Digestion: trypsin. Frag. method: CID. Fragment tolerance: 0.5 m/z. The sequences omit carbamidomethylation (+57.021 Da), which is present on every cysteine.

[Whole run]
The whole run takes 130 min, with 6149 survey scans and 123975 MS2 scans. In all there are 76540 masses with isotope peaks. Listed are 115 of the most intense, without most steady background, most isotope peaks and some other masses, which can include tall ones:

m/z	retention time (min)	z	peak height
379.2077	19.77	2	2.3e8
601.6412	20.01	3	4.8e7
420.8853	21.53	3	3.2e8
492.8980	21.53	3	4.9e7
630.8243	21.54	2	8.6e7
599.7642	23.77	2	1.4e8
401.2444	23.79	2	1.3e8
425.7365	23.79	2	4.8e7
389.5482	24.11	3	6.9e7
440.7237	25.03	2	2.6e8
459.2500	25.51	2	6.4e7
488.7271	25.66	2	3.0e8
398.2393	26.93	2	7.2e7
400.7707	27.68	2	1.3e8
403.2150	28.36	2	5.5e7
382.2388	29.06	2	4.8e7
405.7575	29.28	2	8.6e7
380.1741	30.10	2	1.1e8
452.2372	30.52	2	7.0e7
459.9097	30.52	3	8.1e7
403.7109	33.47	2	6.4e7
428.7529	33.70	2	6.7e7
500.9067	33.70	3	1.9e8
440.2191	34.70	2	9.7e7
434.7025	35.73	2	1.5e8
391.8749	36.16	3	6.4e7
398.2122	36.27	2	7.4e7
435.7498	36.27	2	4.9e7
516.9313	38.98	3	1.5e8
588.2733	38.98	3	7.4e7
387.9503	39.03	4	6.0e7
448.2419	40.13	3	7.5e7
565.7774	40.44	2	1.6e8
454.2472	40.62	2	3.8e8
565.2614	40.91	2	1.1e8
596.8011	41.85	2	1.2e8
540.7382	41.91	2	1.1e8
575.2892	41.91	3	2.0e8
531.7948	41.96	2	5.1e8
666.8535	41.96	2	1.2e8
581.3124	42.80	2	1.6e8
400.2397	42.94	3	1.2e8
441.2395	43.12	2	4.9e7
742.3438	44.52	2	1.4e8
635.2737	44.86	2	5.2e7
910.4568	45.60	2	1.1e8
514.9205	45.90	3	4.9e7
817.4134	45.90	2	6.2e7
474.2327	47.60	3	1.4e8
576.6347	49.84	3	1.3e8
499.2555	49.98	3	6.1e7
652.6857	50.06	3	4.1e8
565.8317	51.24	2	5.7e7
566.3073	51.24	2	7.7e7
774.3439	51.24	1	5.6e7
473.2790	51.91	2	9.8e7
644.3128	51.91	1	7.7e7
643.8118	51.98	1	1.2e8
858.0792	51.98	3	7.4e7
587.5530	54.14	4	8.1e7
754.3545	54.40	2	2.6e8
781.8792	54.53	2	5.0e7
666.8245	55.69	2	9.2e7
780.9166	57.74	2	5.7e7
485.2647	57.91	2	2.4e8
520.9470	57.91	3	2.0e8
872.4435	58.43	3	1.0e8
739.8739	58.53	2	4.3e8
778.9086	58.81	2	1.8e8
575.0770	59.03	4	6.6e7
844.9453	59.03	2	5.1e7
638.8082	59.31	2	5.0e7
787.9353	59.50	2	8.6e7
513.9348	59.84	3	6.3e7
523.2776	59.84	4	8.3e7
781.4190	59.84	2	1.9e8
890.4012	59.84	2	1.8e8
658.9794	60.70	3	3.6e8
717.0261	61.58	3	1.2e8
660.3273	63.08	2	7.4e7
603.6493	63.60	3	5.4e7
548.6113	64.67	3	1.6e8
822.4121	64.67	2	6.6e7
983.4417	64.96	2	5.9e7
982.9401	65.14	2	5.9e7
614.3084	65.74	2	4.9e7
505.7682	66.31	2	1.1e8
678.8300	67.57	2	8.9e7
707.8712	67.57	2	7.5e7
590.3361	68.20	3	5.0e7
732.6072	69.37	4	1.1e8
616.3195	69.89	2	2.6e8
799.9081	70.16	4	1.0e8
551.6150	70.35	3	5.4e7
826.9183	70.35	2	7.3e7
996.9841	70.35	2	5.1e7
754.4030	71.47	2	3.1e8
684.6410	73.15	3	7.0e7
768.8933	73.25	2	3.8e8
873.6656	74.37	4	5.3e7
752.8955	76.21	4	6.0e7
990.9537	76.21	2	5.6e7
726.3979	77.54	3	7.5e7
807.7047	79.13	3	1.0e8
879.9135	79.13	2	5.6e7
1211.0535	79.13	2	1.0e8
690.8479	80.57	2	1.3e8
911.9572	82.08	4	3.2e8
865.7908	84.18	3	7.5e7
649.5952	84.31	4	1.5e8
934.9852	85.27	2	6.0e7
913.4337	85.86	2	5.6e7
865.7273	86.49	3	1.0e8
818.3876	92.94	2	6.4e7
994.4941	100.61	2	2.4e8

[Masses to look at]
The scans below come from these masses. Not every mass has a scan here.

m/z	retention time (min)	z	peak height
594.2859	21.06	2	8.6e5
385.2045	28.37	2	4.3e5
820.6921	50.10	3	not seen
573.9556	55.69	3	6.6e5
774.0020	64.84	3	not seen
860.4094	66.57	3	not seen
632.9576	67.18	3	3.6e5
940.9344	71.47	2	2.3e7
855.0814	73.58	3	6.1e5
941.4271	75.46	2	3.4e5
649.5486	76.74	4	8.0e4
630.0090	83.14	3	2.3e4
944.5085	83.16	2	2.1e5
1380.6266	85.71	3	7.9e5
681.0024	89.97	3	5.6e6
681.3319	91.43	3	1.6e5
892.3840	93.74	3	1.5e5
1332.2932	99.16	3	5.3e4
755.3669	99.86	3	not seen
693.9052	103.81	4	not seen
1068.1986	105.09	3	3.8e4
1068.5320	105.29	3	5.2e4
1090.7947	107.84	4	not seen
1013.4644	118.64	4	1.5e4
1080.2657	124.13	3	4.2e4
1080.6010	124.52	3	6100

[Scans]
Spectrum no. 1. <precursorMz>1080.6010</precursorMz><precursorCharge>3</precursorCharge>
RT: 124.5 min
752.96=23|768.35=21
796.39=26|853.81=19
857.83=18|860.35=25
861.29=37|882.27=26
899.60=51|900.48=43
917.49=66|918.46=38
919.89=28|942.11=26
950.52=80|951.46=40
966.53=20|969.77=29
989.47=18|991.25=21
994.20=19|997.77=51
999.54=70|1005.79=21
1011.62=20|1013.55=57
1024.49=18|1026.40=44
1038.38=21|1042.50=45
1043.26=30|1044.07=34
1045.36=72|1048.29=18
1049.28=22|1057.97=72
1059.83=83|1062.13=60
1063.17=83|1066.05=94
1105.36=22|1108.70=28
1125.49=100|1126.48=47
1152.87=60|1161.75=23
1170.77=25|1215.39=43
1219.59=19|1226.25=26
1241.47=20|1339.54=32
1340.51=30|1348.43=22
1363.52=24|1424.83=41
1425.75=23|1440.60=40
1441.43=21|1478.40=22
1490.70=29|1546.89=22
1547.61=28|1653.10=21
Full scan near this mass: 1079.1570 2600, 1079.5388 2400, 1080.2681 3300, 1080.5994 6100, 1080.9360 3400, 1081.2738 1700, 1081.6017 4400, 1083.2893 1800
Possible sequences: {"SEN(deam)VQDLLLLDVTPLSLGIETAGGVMTVLIK": "30%", "SENVQDLLLLDVTPLSLGIETAGGVMTVLIK via the M+1 peak": "25%", "SENVQ(deam)DLLLLDVTPLSLGIETAGGVMTVLIK": "20%"}
Peak annotations, assuming the first: 860.35 is y8, 917.49 is y9, 950.52 is y19(2+), 1057.97 is y21(2+), 1170.77 is y23(2+), 1013.55 is b9, 1241.47 is b11, 1011.62 is b19(2+), 1219.59 is b24(2+), 1490.70 is b29(2+), 1547.61 is b30(2+), 991.25 is y20-18(2+), 1105.36 is y22-18(2+), 918.46 is y9 13C

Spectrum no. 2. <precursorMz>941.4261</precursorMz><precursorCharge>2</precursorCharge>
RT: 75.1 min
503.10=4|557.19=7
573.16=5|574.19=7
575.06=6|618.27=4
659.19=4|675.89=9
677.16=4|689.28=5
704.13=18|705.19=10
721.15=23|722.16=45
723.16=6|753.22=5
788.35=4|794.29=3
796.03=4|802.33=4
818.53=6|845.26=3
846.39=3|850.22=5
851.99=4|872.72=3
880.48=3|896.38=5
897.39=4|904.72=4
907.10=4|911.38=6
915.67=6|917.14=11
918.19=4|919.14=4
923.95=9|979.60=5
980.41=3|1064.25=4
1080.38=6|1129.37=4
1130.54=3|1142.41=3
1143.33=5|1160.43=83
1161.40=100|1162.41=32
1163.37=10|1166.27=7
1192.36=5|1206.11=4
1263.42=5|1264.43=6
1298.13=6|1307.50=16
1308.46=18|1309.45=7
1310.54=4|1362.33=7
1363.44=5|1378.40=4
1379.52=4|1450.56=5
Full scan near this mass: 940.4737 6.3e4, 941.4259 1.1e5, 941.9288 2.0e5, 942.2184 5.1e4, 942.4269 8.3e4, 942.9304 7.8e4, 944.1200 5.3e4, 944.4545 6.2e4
Possible sequences: {"NMWAAFPPDVGGN(deam)VDYK": "85%"}
Peak annotations: 753.22 is y7, 1161.40 is y11, 1308.46 is y12, 1379.52 is y13, 1450.56 is y14, 503.10 is b4, 574.19 is b5, 721.15 is b6, 1129.37 is b10, 557.19 is b5-17, 704.13 is b6-17, 705.19 is b6-17 13C, 1130.54 is b10 13C, 1162.41 is y11 13C, 1309.45 is y12 13C

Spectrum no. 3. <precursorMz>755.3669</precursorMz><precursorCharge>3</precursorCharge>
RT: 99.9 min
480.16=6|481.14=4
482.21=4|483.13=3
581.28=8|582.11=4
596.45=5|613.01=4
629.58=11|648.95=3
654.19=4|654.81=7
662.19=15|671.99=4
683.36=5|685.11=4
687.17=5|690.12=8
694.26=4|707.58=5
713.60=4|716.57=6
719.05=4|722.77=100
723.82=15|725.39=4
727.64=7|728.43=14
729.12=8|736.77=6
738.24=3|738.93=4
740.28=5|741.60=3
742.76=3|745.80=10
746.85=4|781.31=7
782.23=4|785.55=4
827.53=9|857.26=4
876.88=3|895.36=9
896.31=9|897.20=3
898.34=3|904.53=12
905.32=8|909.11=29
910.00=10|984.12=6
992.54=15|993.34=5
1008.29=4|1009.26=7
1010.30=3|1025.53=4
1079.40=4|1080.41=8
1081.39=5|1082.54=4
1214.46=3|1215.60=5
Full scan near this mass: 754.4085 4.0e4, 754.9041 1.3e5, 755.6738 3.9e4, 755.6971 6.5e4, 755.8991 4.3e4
Possible sequences: no reliable match

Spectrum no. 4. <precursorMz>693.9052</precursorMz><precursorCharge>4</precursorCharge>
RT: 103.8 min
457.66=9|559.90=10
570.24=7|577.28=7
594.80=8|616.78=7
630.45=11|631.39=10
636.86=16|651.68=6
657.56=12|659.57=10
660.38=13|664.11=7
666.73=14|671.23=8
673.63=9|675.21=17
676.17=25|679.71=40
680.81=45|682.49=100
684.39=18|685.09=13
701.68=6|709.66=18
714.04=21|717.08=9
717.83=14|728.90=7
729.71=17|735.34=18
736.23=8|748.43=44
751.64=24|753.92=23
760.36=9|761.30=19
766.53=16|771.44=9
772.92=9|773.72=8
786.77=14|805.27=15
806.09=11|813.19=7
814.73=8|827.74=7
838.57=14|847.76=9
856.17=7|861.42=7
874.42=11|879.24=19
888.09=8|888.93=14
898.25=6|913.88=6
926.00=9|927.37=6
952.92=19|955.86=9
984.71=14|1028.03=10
Possible sequences: {"IKDVIPQGAINELTALVLVNTIYFK": "90%"}
Peak annotations: 570.24 is y4, 671.23 is y5, 748.43 is y13(2+), 926.00 is y16(2+), 682.49 is y12-18(2+)

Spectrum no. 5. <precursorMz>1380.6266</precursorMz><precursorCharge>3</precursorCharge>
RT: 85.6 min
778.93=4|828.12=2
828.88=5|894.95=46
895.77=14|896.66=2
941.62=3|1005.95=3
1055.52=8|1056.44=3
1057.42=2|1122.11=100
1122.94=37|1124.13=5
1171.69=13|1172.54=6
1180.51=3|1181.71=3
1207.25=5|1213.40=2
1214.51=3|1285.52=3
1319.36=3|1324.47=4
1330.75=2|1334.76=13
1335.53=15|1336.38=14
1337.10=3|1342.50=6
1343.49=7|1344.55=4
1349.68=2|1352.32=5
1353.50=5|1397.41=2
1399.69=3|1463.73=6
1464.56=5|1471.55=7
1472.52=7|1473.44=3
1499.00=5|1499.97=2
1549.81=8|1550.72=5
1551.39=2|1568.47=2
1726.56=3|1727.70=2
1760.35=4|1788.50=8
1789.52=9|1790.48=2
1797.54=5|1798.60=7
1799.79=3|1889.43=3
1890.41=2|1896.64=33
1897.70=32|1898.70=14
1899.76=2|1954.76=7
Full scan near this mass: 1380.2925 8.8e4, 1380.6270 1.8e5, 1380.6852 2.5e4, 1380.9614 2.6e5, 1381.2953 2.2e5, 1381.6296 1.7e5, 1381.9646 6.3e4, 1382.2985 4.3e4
Possible sequences: {"LGLGIDEDEVTAEEPSAAVPDEIPPLEGDEDASRMEEVD via the M+1 peak": "40%"}
Peak annotations: 1352.32 is y12, 1788.50 is y16, 894.95 is y16(2+), 1122.11 is y20(2+), 1171.69 is y21(2+), 1334.76 is y25(2+), 1499.00 is y28(2+), 1549.81 is y29(2+), 1213.40 is b12, 1342.50 is b13, 1471.55 is b14, 1568.47 is b15, 1726.56 is b17, 1797.54 is b18, 1896.64 is b19, 1889.43 is b36(2+), 1324.47 is b13-18, 1472.52 is b14 13C, 1727.70 is b17 13C, 1789.52 is y16 13C, 1798.60 is b18 13C, 1897.70 is b19 13C

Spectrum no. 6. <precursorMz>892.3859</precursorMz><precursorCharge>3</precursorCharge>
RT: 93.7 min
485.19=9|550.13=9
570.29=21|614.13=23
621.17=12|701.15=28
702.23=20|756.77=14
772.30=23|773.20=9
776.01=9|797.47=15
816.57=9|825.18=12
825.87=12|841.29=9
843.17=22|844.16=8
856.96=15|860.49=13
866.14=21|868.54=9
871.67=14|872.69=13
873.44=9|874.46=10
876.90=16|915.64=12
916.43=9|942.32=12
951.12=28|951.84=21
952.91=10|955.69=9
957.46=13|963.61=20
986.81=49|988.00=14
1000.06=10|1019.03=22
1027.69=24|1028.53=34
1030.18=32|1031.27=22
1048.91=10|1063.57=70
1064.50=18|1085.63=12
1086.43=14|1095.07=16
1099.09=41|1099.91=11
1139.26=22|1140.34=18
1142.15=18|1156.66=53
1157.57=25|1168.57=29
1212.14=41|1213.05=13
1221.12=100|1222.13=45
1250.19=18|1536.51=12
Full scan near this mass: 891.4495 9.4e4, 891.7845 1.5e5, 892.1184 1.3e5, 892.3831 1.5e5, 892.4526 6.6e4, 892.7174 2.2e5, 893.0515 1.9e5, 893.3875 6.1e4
Possible sequences: {"AYEDAAEEFHPYIPFFAT(ph)FDSK": "45%", "AYEDAAEEFHPYIPFFATFDS(ph)K": "45%"}
Peak annotations, assuming the first: 570.29 is y9(2+), 756.77 is y12(2+), 825.87 is y13(2+), 963.61 is y15(2+), 1063.57 is y17(2+), 1099.09 is y18(2+), 1156.66 is y19(2+), 1221.12 is y20(2+), 550.13 is b5, 621.17 is b6, 1536.51 is b13, 1000.06 is b17(2+), 797.47 is y7-98, 1212.14 is y20-18(2+)

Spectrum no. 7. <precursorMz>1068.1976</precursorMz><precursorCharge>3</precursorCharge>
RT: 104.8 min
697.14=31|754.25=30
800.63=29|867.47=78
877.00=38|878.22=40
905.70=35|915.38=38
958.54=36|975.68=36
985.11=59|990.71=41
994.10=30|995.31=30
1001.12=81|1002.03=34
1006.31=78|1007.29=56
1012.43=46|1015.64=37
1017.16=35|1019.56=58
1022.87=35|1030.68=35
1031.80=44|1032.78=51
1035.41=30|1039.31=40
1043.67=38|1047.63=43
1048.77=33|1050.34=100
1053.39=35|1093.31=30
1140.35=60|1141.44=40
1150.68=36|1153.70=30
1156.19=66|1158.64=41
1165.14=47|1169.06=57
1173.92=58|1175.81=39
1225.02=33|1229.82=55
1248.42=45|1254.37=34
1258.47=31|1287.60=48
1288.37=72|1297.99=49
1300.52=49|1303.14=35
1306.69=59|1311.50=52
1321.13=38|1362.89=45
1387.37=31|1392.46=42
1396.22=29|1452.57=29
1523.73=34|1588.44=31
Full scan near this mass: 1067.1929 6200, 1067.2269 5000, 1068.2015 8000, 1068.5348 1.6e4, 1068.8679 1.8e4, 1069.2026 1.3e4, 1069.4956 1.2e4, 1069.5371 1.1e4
Possible sequences: {"LVGVGPEALGLQEFLDGGYFSGELYLDESK": "90%"}
Peak annotations: 754.25 is y6, 867.47 is y7, 1053.39 is y9, 1140.35 is y10, 1287.60 is y11, 1523.73 is b15, 877.00 is b18(2+), 958.54 is b19(2+), 1225.02 is b24(2+), 1306.69 is b25(2+), 1035.41 is y9-18 or y18(2+), 1141.44 is y10 13C

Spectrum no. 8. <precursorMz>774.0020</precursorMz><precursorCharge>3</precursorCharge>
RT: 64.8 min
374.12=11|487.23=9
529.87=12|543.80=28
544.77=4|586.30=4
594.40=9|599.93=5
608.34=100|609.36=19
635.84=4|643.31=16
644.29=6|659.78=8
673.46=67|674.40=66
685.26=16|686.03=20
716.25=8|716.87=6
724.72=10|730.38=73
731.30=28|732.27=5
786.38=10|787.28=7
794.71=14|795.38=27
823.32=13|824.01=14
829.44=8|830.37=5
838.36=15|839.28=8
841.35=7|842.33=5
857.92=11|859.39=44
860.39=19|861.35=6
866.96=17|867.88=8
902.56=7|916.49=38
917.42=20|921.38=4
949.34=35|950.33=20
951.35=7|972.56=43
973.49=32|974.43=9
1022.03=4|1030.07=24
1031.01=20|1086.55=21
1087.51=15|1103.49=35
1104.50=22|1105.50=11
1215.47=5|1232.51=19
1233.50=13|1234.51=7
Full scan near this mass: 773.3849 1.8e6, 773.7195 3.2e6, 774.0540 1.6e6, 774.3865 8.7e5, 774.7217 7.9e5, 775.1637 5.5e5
Possible sequences: {"LEM(ox)PNEDQNENNEAKCLGAQ": "90%"}
Peak annotations: 487.23 is b4, 730.38 is b6, 823.32 is b14(2+), 972.56 is y9-18, 599.93 is b10-18(2+), 608.34 is y11-18(2+) or b10(2+), 731.30 is b6 13C

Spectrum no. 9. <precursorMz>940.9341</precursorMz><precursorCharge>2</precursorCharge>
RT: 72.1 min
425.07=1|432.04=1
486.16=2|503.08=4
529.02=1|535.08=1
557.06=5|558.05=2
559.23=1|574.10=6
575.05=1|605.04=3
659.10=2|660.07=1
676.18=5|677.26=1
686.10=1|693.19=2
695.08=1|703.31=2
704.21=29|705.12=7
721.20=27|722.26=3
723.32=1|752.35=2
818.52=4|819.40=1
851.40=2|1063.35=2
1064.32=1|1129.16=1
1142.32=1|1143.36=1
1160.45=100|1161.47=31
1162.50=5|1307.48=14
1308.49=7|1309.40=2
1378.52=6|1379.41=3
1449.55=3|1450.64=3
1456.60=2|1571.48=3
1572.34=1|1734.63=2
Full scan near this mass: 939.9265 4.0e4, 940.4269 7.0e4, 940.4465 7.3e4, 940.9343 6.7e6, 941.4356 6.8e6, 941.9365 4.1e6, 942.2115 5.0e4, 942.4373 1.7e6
Compared with scan 2, the neutral mass is about 0.98 Da lighter. Recurring here: that scan's b4, b5 and b6.
Possible sequences: {"NMWAAFPPDVGGNVDYK": "99%"}
Peak annotations: 425.07 is y3, 752.35 is y7, 851.40 is y8, 1063.35 is y10, 1160.45 is y11, 1307.48 is y12, 1378.52 is y13, 1449.55 is y14, 818.52 is y15(2+), 432.04 is b3, 503.08 is b4, 574.10 is b5, 721.20 is b6, 1456.60 is b14, 1571.48 is b15, 1734.63 is b16, 486.16 is b4-17, 557.06 is b5-17, 704.21 is b6-17, 558.05 is b5-17 13C, 575.05 is b5 13C, 705.12 is b6-17 13C, 722.26 is b6 13C, 1064.32 is y10 13C, 1161.47 is y11 13C, 1308.49 is y12 13C, 1379.41 is y13 13C, 1450.64 is y14 13C, 1572.34 is b15 13C

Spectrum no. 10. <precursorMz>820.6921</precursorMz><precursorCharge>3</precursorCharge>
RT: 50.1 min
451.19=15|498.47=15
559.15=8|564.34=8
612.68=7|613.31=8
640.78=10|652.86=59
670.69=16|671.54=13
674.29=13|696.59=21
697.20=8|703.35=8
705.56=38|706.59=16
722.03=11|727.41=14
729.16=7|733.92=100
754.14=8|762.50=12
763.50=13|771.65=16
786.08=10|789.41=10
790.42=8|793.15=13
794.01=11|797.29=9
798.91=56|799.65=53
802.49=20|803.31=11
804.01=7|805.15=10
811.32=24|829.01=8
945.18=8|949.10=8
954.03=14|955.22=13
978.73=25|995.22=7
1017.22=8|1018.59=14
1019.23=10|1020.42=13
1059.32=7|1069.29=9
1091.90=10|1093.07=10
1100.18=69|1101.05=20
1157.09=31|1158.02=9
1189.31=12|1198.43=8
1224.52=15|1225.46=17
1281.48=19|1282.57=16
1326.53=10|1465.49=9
Possible sequences: {"FIYENHPDVFSDSSM(ox)DHFQK via the M+1 peak": "90%"}
Peak annotations: 559.15 is y4, 674.29 is y5, 995.22 is y8, 498.47 is y8(2+), 954.03 is y16(2+), 1018.59 is y17(2+), 1100.18 is y18(2+), 733.92 is y18(3+), 451.19 is b7(2+), 729.16 is b18(3+)

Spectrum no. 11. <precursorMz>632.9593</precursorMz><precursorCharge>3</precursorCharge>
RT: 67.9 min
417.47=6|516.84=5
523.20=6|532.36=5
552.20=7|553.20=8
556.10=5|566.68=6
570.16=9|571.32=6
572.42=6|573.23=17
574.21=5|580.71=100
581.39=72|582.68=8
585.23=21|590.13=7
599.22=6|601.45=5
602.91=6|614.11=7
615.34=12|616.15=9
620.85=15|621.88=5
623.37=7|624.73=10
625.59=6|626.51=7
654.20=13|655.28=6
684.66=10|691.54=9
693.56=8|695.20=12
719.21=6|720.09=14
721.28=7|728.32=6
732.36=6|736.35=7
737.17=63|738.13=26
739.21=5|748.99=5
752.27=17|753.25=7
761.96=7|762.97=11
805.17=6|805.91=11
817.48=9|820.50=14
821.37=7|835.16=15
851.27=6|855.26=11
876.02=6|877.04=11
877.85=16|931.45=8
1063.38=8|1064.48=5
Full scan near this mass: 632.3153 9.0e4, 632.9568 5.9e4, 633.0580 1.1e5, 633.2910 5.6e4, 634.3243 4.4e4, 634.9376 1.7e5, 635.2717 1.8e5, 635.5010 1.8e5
Against scan 9, this peptide measures about 16.00 Da heavier. Shared peaks include that scan's y7, y8 and y10. Moved by the same mass: that scan's b5 to 590.13, b6 to 737.17.
Possible sequences: {"NM(ox)WAAFPPDVGGNVDYK": "90%"}
Peak annotations: 695.20 is y6, 752.27 is y7, 851.27 is y8, 1063.38 is y10, 532.36 is y10(2+), 580.71 is y11(2+), 654.20 is y12(2+), 590.13 is b5, 737.17 is b6, 931.45 is b8, 719.21 is b6-18, 720.09 is b6-17, 573.23 is b10(2+) or b5-17, 721.28 is b6-17 13C, 738.13 is b6 13C, 753.25 is y7 13C, 1064.48 is y10 13C

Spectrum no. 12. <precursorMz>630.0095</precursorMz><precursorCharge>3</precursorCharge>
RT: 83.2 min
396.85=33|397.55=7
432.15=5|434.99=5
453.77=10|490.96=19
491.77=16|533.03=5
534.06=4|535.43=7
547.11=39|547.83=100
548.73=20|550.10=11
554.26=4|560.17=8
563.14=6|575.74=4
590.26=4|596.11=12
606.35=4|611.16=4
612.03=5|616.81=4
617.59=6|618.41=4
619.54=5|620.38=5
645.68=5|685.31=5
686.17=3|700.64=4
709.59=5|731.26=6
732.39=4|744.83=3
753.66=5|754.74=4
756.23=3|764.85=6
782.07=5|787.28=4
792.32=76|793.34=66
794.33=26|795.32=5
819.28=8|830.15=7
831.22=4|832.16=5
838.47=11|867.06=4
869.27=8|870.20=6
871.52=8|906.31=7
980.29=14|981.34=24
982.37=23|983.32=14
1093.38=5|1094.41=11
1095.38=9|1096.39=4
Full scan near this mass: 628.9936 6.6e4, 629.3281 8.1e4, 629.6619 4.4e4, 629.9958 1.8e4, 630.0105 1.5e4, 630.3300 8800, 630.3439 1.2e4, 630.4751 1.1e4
Possible sequences: {"LVLLDLSDISCVQDVAK": "90%"}
Peak annotations: 432.15 is y4, 560.17 is y5, 819.28 is y7, 906.31 is y8, 453.77 is y8(2+), 611.16 is y11(2+), 838.47 is y15(2+), 554.26 is b5, 869.27 is b8, 871.52 is b16(2+)

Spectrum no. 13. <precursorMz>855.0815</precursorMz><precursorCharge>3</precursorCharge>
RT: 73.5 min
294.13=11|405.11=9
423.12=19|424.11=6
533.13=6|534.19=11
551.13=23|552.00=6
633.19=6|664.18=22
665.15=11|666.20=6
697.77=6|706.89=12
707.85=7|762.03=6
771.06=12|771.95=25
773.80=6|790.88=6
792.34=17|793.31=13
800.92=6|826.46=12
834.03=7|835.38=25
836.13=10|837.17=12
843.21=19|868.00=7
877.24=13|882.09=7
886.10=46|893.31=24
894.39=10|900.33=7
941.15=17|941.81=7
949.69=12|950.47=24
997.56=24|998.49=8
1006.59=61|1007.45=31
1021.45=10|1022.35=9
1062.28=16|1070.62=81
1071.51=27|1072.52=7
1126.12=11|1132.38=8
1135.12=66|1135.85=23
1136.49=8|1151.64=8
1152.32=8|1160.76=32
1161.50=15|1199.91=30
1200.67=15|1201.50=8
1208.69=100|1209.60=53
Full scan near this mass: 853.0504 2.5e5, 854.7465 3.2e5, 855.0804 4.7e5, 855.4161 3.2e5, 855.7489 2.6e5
Possible sequences: {"RIEGGSSNVFSMFEQTQIQEFK via the M+1 peak": "90%"}
Peak annotations: 294.13 is y2, 423.12 is y3, 551.13 is y4, 664.18 is y5, 792.34 is y6, 893.31 is y7, 1021.45 is y8, 900.33 is b9, 633.19 is b12(2+), 706.89 is b13(2+), 835.38 is b15(2+), 886.10 is b16(2+), 949.69 is b17(2+), 1006.59 is b18(2+), 1070.62 is b19(2+), 1135.12 is b20(2+), 1208.69 is b21(2+), 405.11 is y3-18, 533.13 is y4-18, 534.19 is y4-17, 1132.38 is y9-18, 697.77 is b13-18(2+), 826.46 is b15-18(2+), 997.56 is b18-18(2+), 1126.12 is b20-18(2+), 877.24 is b16-17(2+) or b16-18(2+), 1199.91 is b21-18(2+) or b21-17(2+), 424.11 is y3 13C, 552.00 is y4 13C, 665.15 is y5 13C, 894.39 is y7 13C

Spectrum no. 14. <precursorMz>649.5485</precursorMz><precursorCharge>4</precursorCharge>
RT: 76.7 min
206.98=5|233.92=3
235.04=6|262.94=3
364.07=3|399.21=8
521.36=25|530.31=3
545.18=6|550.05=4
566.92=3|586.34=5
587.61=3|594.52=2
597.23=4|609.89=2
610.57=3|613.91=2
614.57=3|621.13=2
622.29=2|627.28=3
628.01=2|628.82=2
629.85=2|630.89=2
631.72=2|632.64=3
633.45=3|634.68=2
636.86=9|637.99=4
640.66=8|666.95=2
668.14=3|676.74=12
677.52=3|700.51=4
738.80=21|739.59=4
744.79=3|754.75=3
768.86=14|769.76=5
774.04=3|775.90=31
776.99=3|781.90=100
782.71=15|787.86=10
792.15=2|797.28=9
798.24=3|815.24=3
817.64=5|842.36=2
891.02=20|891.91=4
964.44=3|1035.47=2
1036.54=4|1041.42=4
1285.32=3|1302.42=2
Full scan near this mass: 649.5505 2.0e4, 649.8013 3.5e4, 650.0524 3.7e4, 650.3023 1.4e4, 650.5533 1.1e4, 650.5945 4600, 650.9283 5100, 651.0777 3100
Possible sequences: {"AYEDAAEEFHPYIPFFATFDSK": "99%"}
Peak annotations: 597.23 is y5, 815.24 is y7, 787.86 is y20(3+), 235.04 is b2, 364.07 is b3, 550.05 is b5, 621.13 is b6, 630.89 is b11(2+), 768.86 is b13(2+), 891.02 is b15(2+), 964.44 is b16(2+), 797.28 is y7-18, 521.36 is y9-18(2+), 676.74 is y17-18(3+), 738.80 is y19-18(3+), 781.90 is y20-18(3+), 206.98 is a2, 798.24 is y7-18 13C

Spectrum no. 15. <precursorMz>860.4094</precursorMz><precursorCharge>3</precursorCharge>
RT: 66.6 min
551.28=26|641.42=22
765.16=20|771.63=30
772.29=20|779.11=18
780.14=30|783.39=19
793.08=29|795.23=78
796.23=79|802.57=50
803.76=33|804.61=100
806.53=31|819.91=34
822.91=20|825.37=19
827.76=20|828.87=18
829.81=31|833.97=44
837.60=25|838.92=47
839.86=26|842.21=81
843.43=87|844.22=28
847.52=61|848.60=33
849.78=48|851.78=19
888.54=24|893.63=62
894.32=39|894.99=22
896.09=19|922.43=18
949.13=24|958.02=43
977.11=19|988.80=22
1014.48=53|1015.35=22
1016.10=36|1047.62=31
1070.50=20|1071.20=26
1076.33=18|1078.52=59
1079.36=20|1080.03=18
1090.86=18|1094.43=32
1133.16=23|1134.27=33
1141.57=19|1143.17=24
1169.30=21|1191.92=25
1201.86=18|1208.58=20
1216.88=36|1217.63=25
Possible sequences: {"RIEGGSSNVFSM(ox)FEQTQIQEFK via the M+1 peak": "35%"}
Peak annotations: 551.28 is y4, 893.63 is y7, 1090.86 is y19(2+), 1047.62 is b10, 641.42 is b12(2+), 843.43 is b15(2+), 894.32 is b16(2+), 958.02 is b17(2+), 1014.48 is b18(2+), 1078.52 is b19(2+), 1143.17 is b20(2+), 1216.88 is b21(2+), 783.39 is b8-18, 949.13 is b17-18(2+)

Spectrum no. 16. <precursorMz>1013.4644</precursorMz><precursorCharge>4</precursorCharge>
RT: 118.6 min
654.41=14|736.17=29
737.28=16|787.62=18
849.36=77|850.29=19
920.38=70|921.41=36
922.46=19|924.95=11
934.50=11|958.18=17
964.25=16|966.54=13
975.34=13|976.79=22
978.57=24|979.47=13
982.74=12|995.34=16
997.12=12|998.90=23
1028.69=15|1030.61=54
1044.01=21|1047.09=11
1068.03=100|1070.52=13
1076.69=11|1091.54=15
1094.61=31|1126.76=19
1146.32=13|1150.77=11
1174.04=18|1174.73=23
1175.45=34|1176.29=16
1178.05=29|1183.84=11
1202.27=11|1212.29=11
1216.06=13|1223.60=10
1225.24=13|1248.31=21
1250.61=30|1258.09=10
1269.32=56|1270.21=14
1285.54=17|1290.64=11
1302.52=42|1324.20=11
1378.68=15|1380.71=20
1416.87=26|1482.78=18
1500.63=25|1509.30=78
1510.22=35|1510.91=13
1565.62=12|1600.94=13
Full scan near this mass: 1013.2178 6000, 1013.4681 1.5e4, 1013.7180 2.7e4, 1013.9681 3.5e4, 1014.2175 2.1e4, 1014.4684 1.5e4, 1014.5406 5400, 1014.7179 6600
Possible sequences: {"GILGYTEDQVVSCDFNSNSHSSTFDAGAGIALNDN(deam)FVK": "45%", "GILGYTEDQVVSCDFNSNSHSSTFDAGAGIALN(deam)DNFVK": "40%"}
Peak annotations, assuming the first: 1091.54 is y10, 1290.64 is y13, 849.36 is b8, 1175.45 is b11, 1044.01 is b19(2+), 1416.87 is b26(2+), 1509.30 is b29(2+), 1565.62 is b30(2+), 1176.29 is b11 13C

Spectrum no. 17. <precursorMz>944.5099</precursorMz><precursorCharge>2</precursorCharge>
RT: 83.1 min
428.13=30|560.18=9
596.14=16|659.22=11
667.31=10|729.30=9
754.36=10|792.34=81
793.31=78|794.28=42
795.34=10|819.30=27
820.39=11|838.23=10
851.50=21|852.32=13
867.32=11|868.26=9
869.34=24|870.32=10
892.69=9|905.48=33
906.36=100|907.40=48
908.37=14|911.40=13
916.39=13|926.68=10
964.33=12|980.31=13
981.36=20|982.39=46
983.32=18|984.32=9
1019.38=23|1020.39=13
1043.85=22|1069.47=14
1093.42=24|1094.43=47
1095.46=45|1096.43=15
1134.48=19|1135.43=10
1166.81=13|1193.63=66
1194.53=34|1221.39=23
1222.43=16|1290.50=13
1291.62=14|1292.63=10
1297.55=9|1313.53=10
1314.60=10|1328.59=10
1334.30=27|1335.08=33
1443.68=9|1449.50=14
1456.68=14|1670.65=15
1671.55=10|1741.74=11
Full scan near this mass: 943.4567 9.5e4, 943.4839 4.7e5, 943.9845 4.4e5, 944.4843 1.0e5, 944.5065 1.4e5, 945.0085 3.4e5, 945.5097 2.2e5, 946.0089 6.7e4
The same neutral mass as scan 12, at another charge and at about the same time. Recurring here: scan 12's b8, y5, y7, y8 and y15(2+).
Possible sequences: {"LVLLDLSDISCVQDVAK": "99%"}
Peak annotations: 560.18 is y5, 659.22 is y6, 819.30 is y7, 906.36 is y8, 1019.38 is y9, 1134.48 is y10, 1221.39 is y11, 1334.30 is y12, 1449.50 is y13, 838.23 is y15(2+), 667.31 is b6, 754.36 is b7, 869.34 is b8, 982.39 is b9, 1069.47 is b10, 1328.59 is b12, 1456.68 is b13, 1670.65 is b15, 1741.74 is b16, 851.50 is b8-18, 964.33 is b9-18, 820.39 is y7 13C, 852.32 is b8-18 13C, 870.32 is b8 13C, 907.40 is y8 13C, 983.32 is b9 13C, 1020.39 is y9 13C, 1135.43 is y10 13C, 1222.43 is y11 13C, 1671.55 is b15 13C

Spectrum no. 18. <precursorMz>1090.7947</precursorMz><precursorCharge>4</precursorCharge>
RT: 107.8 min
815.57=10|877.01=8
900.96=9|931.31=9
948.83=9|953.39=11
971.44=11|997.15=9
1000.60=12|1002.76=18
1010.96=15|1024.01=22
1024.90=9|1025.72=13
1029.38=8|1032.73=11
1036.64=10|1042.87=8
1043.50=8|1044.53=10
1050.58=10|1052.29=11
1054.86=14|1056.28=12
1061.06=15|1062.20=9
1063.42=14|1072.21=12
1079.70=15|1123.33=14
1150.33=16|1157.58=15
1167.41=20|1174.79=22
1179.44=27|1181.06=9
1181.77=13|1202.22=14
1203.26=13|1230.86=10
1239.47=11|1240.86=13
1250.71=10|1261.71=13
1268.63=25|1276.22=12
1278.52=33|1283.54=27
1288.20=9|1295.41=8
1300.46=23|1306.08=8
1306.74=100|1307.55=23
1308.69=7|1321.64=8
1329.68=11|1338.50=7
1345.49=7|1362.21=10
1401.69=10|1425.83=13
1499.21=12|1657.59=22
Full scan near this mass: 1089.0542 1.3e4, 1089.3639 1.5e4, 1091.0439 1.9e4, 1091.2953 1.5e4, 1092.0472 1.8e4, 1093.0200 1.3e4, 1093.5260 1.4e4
Possible sequences: {"(ac)-TTQAPMFTQPLQSVVVLEGSTATFEAHVSGSPVPEVSWFR": "85%"}
Peak annotations: 1174.79 is y22(2+), 1239.47 is y23(2+), 1345.49 is y25(2+), 1306.74 is y36(3+), 1329.68 is y12-18

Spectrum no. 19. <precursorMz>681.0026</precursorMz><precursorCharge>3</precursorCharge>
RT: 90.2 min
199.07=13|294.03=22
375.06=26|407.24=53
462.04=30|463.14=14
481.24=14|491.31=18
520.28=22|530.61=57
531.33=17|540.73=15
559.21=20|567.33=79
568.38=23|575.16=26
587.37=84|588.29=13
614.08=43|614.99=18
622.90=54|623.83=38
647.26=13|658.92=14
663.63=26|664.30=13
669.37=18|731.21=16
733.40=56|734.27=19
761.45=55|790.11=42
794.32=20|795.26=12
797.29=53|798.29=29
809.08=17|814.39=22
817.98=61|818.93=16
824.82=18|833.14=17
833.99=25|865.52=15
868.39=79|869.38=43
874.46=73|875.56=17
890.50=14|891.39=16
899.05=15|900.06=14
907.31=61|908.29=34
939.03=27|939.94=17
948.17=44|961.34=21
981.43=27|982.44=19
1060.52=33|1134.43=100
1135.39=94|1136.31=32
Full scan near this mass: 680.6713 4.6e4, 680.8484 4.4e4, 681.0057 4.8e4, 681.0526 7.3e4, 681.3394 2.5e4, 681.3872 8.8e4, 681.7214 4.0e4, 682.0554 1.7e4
Possible sequences: {"IEFEQFLPMMQAISNNK via the M+1 peak": "90%"}
Peak annotations: 375.06 is y3, 462.04 is y4, 575.16 is y5, 567.33 is y10(2+), 761.45 is y13(2+), 647.26 is b5, 794.32 is b6, 907.31 is b7, 733.40 is b12(2+), 790.11 is b13(2+), 833.14 is b14(2+), 890.50 is b15(2+) or y15-18(2+), 795.26 is b6 13C, 908.29 is b7 13C

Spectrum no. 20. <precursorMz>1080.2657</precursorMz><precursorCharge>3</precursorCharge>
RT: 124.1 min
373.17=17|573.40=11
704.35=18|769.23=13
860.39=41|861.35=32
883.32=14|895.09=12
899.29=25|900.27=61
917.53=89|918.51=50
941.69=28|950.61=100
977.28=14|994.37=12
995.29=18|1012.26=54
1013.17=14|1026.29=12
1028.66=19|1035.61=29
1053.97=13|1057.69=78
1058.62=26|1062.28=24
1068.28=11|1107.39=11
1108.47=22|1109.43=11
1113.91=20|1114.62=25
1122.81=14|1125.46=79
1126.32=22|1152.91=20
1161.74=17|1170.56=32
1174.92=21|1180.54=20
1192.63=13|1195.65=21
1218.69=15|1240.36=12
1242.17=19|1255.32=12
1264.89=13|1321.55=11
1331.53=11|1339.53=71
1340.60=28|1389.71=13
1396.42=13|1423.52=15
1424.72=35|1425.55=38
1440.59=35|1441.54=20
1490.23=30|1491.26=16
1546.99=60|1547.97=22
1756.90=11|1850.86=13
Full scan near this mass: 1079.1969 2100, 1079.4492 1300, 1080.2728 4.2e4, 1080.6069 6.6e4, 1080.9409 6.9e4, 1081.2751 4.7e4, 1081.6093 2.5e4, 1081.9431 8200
Possible sequences: {"SENVQDLLLLDVTPLSLGIETAGGVMTVLIK": "90%"}
Peak annotations: 373.17 is y3, 573.40 is y5, 704.35 is y6, 860.39 is y8, 917.53 is y9, 1331.53 is y13, 900.27 is y18(2+), 950.61 is y19(2+), 1057.69 is y21(2+), 1114.62 is y22(2+), 1170.56 is y23(2+), 899.29 is b8, 1012.26 is b9, 1125.46 is b10, 1240.36 is b11, 1339.53 is b12, 1440.59 is b13, 1850.86 is b17, 1490.23 is b29(2+), 1546.99 is b30(2+), 994.37 is b9-18, 995.29 is b9-17, 1107.39 is b10-18, 1108.47 is b10-17, 1321.55 is b12-18, 1423.52 is b13-17, 1424.72 is b28-18(2+), 769.23 is b7-17 or b14(2+), 1161.74 is b22(2+) or y23-18(2+), 1218.69 is b24(2+) or y12, 918.51 is y9 13C, 1013.17 is b9 13C, 1109.43 is b10-17 13C, 1126.32 is b10 13C, 1340.60 is b12 13C, 1441.54 is b13 13C

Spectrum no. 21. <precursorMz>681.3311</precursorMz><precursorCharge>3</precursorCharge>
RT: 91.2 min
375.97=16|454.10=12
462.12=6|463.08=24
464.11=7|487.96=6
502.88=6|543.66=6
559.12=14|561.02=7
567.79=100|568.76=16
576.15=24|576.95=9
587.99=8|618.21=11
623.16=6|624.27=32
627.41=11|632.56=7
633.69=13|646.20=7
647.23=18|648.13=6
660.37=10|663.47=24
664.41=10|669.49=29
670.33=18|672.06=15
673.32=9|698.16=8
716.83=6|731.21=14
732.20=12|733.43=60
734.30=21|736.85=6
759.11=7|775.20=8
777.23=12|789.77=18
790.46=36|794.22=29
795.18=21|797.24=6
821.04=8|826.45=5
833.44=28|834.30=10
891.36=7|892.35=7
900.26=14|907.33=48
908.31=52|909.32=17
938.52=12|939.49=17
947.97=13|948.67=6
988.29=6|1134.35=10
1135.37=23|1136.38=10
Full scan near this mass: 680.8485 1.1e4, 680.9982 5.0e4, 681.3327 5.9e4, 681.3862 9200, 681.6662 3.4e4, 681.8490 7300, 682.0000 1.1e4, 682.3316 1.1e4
Possible sequences: {"IEFEQFLPMMQAISN(deam)NK via the M+1 peak": "90%"}
Peak annotations: 375.97 is y3, 463.08 is y4, 576.15 is y5, 647.23 is y6, 775.20 is y7, 1134.35 is y10, 567.79 is y10(2+), 624.27 is y11(2+), 826.45 is y14(2+), 900.26 is y15(2+), 794.22 is b6, 907.33 is b7, 502.88 is b8(2+), 1135.37 is b9, 633.69 is b10(2+), 733.43 is b12(2+), 789.77 is b13(2+), 833.44 is b14(2+), 947.97 is b16(2+), 777.23 is b6-17, 454.10 is y8(2+) or b7(2+), 464.11 is y4 13C, 648.13 is y6 13C, 1136.38 is b9 13C

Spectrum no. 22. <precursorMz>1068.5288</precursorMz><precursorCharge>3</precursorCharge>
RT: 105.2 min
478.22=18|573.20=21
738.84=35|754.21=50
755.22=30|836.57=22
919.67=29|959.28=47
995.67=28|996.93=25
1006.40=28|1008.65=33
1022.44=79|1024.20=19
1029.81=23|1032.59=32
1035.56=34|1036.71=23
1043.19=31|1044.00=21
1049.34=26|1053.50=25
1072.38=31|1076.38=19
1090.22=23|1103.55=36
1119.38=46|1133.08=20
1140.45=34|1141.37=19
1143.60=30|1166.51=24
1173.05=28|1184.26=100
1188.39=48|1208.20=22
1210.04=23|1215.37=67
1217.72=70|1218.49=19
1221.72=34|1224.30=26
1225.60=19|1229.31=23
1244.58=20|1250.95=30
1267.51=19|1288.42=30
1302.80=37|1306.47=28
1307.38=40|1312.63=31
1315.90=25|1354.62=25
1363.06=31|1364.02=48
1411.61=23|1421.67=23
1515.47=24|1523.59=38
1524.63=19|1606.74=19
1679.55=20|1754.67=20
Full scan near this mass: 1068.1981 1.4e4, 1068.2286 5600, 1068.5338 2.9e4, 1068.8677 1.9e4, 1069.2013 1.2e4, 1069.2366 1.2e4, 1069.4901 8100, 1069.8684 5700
Possible sequences: {"LVGVGPEALGLQ(deam)EFLDGGYFSGELYLDESK": "80%"}
Peak annotations: 478.22 is y4, 1053.50 is y9, 1140.45 is y10, 1679.55 is y15, 1184.26 is y21(2+), 836.57 is b9, 1006.40 is b11, 1411.61 is b14, 959.28 is b19(2+), 1032.59 is b20(2+), 1076.38 is b21(2+), 1225.60 is b24(2+), 1307.38 is b25(2+), 1364.02 is b26(2+), 1421.67 is b27(2+), 573.20 is y5-18, 1354.62 is b26-18(2+), 754.21 is y6 or b15-18(2+), 1141.37 is y10 13C

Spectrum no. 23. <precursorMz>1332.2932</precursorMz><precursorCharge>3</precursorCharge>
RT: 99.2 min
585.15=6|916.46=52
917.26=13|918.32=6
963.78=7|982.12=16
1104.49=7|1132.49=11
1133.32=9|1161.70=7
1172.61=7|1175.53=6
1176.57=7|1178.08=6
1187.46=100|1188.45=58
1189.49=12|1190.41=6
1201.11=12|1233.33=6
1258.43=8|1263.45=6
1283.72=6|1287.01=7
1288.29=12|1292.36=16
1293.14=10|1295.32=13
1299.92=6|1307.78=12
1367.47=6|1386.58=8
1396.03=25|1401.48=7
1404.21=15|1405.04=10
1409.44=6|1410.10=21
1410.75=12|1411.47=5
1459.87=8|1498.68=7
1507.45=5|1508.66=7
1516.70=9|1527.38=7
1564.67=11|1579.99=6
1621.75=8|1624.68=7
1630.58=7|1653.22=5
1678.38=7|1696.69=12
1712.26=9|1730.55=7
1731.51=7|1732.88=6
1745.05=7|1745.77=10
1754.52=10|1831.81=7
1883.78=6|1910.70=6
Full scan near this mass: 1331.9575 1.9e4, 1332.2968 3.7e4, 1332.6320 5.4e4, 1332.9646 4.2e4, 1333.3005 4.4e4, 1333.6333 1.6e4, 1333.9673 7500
Possible sequences: {"TLSAISSSTDPTSYDGFGPFMPGFETIPYNDLPALER via the M+1 peak": "75%", "TLSAISSSTDPTSYDGFGPFMPGFETIPYN(deam)DLPALER": "5%"}
Peak annotations, assuming the first: 1187.46 is y10, 1831.81 is y16, 916.46 is y16(2+), 982.12 is y17(2+), 1132.49 is y20(2+), 1292.36 is y23(2+), 1516.70 is y27(2+), 1161.70 is b12, 1411.47 is b14, 1404.21 is b27(2+), 1564.67 is y28-18(2+), 1508.66 is b15-18, 1288.29 is b25-18(2+), 1498.68 is a15, 1696.69 is b32-18(2+) or b32-17(2+), 1188.45 is y10 13C

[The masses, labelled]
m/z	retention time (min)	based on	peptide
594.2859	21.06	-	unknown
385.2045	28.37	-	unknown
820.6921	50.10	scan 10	FIYENHPDVFSDSSM(ox)DHFQK via the M+1 peak
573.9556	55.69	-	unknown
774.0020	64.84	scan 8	LEM(ox)PNEDQNENNEAKCLGAQ
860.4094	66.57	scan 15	RIEGGSSNVFSM(ox)FEQTQIQEFK via the M+1 peak (only a guess)
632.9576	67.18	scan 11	NM(ox)WAAFPPDVGGNVDYK
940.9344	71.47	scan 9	NMWAAFPPDVGGNVDYK
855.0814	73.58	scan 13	RIEGGSSNVFSMFEQTQIQEFK via the M+1 peak
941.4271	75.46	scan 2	NMWAAFPPDVGGN(deam)VDYK
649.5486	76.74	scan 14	AYEDAAEEFHPYIPFFATFDSK
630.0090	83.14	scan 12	LVLLDLSDISCVQDVAK
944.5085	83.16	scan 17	LVLLDLSDISCVQDVAK
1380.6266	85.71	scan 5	LGLGIDEDEVTAEEPSAAVPDEIPPLEGDEDASRMEEVD via the M+1 peak (only a guess)
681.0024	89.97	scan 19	IEFEQFLPMMQAISNNK via the M+1 peak
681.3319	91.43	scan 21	IEFEQFLPMMQAISN(deam)NK via the M+1 peak
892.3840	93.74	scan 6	AYEDAAEEFHPYIPFFAT(ph)FDSK (site uncertain)
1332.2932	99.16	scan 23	TLSAISSSTDPTSYDGFGPFMPGFETIPYNDLPALER via the M+1 peak (uncertain)
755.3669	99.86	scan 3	unknown
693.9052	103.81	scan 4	IKDVIPQGAINELTALVLVNTIYFK
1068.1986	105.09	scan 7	LVGVGPEALGLQEFLDGGYFSGELYLDESK
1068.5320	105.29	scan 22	LVGVGPEALGLQ(deam)EFLDGGYFSGELYLDESK (uncertain)
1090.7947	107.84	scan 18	(ac)-TTQAPMFTQPLQSVVVLEGSTATFEAHVSGSPVPEVSWFR
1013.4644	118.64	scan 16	GILGYTEDQVVSCDFNSNSHSSTFDAGAGIALNDN(deam)FVK (site uncertain)
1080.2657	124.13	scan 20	SENVQDLLLLDVTPLSLGIETAGGVMTVLIK
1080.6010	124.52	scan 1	SEN(deam)VQDLLLLDVTPLSLGIETAGGVMTVLIK (only a guess)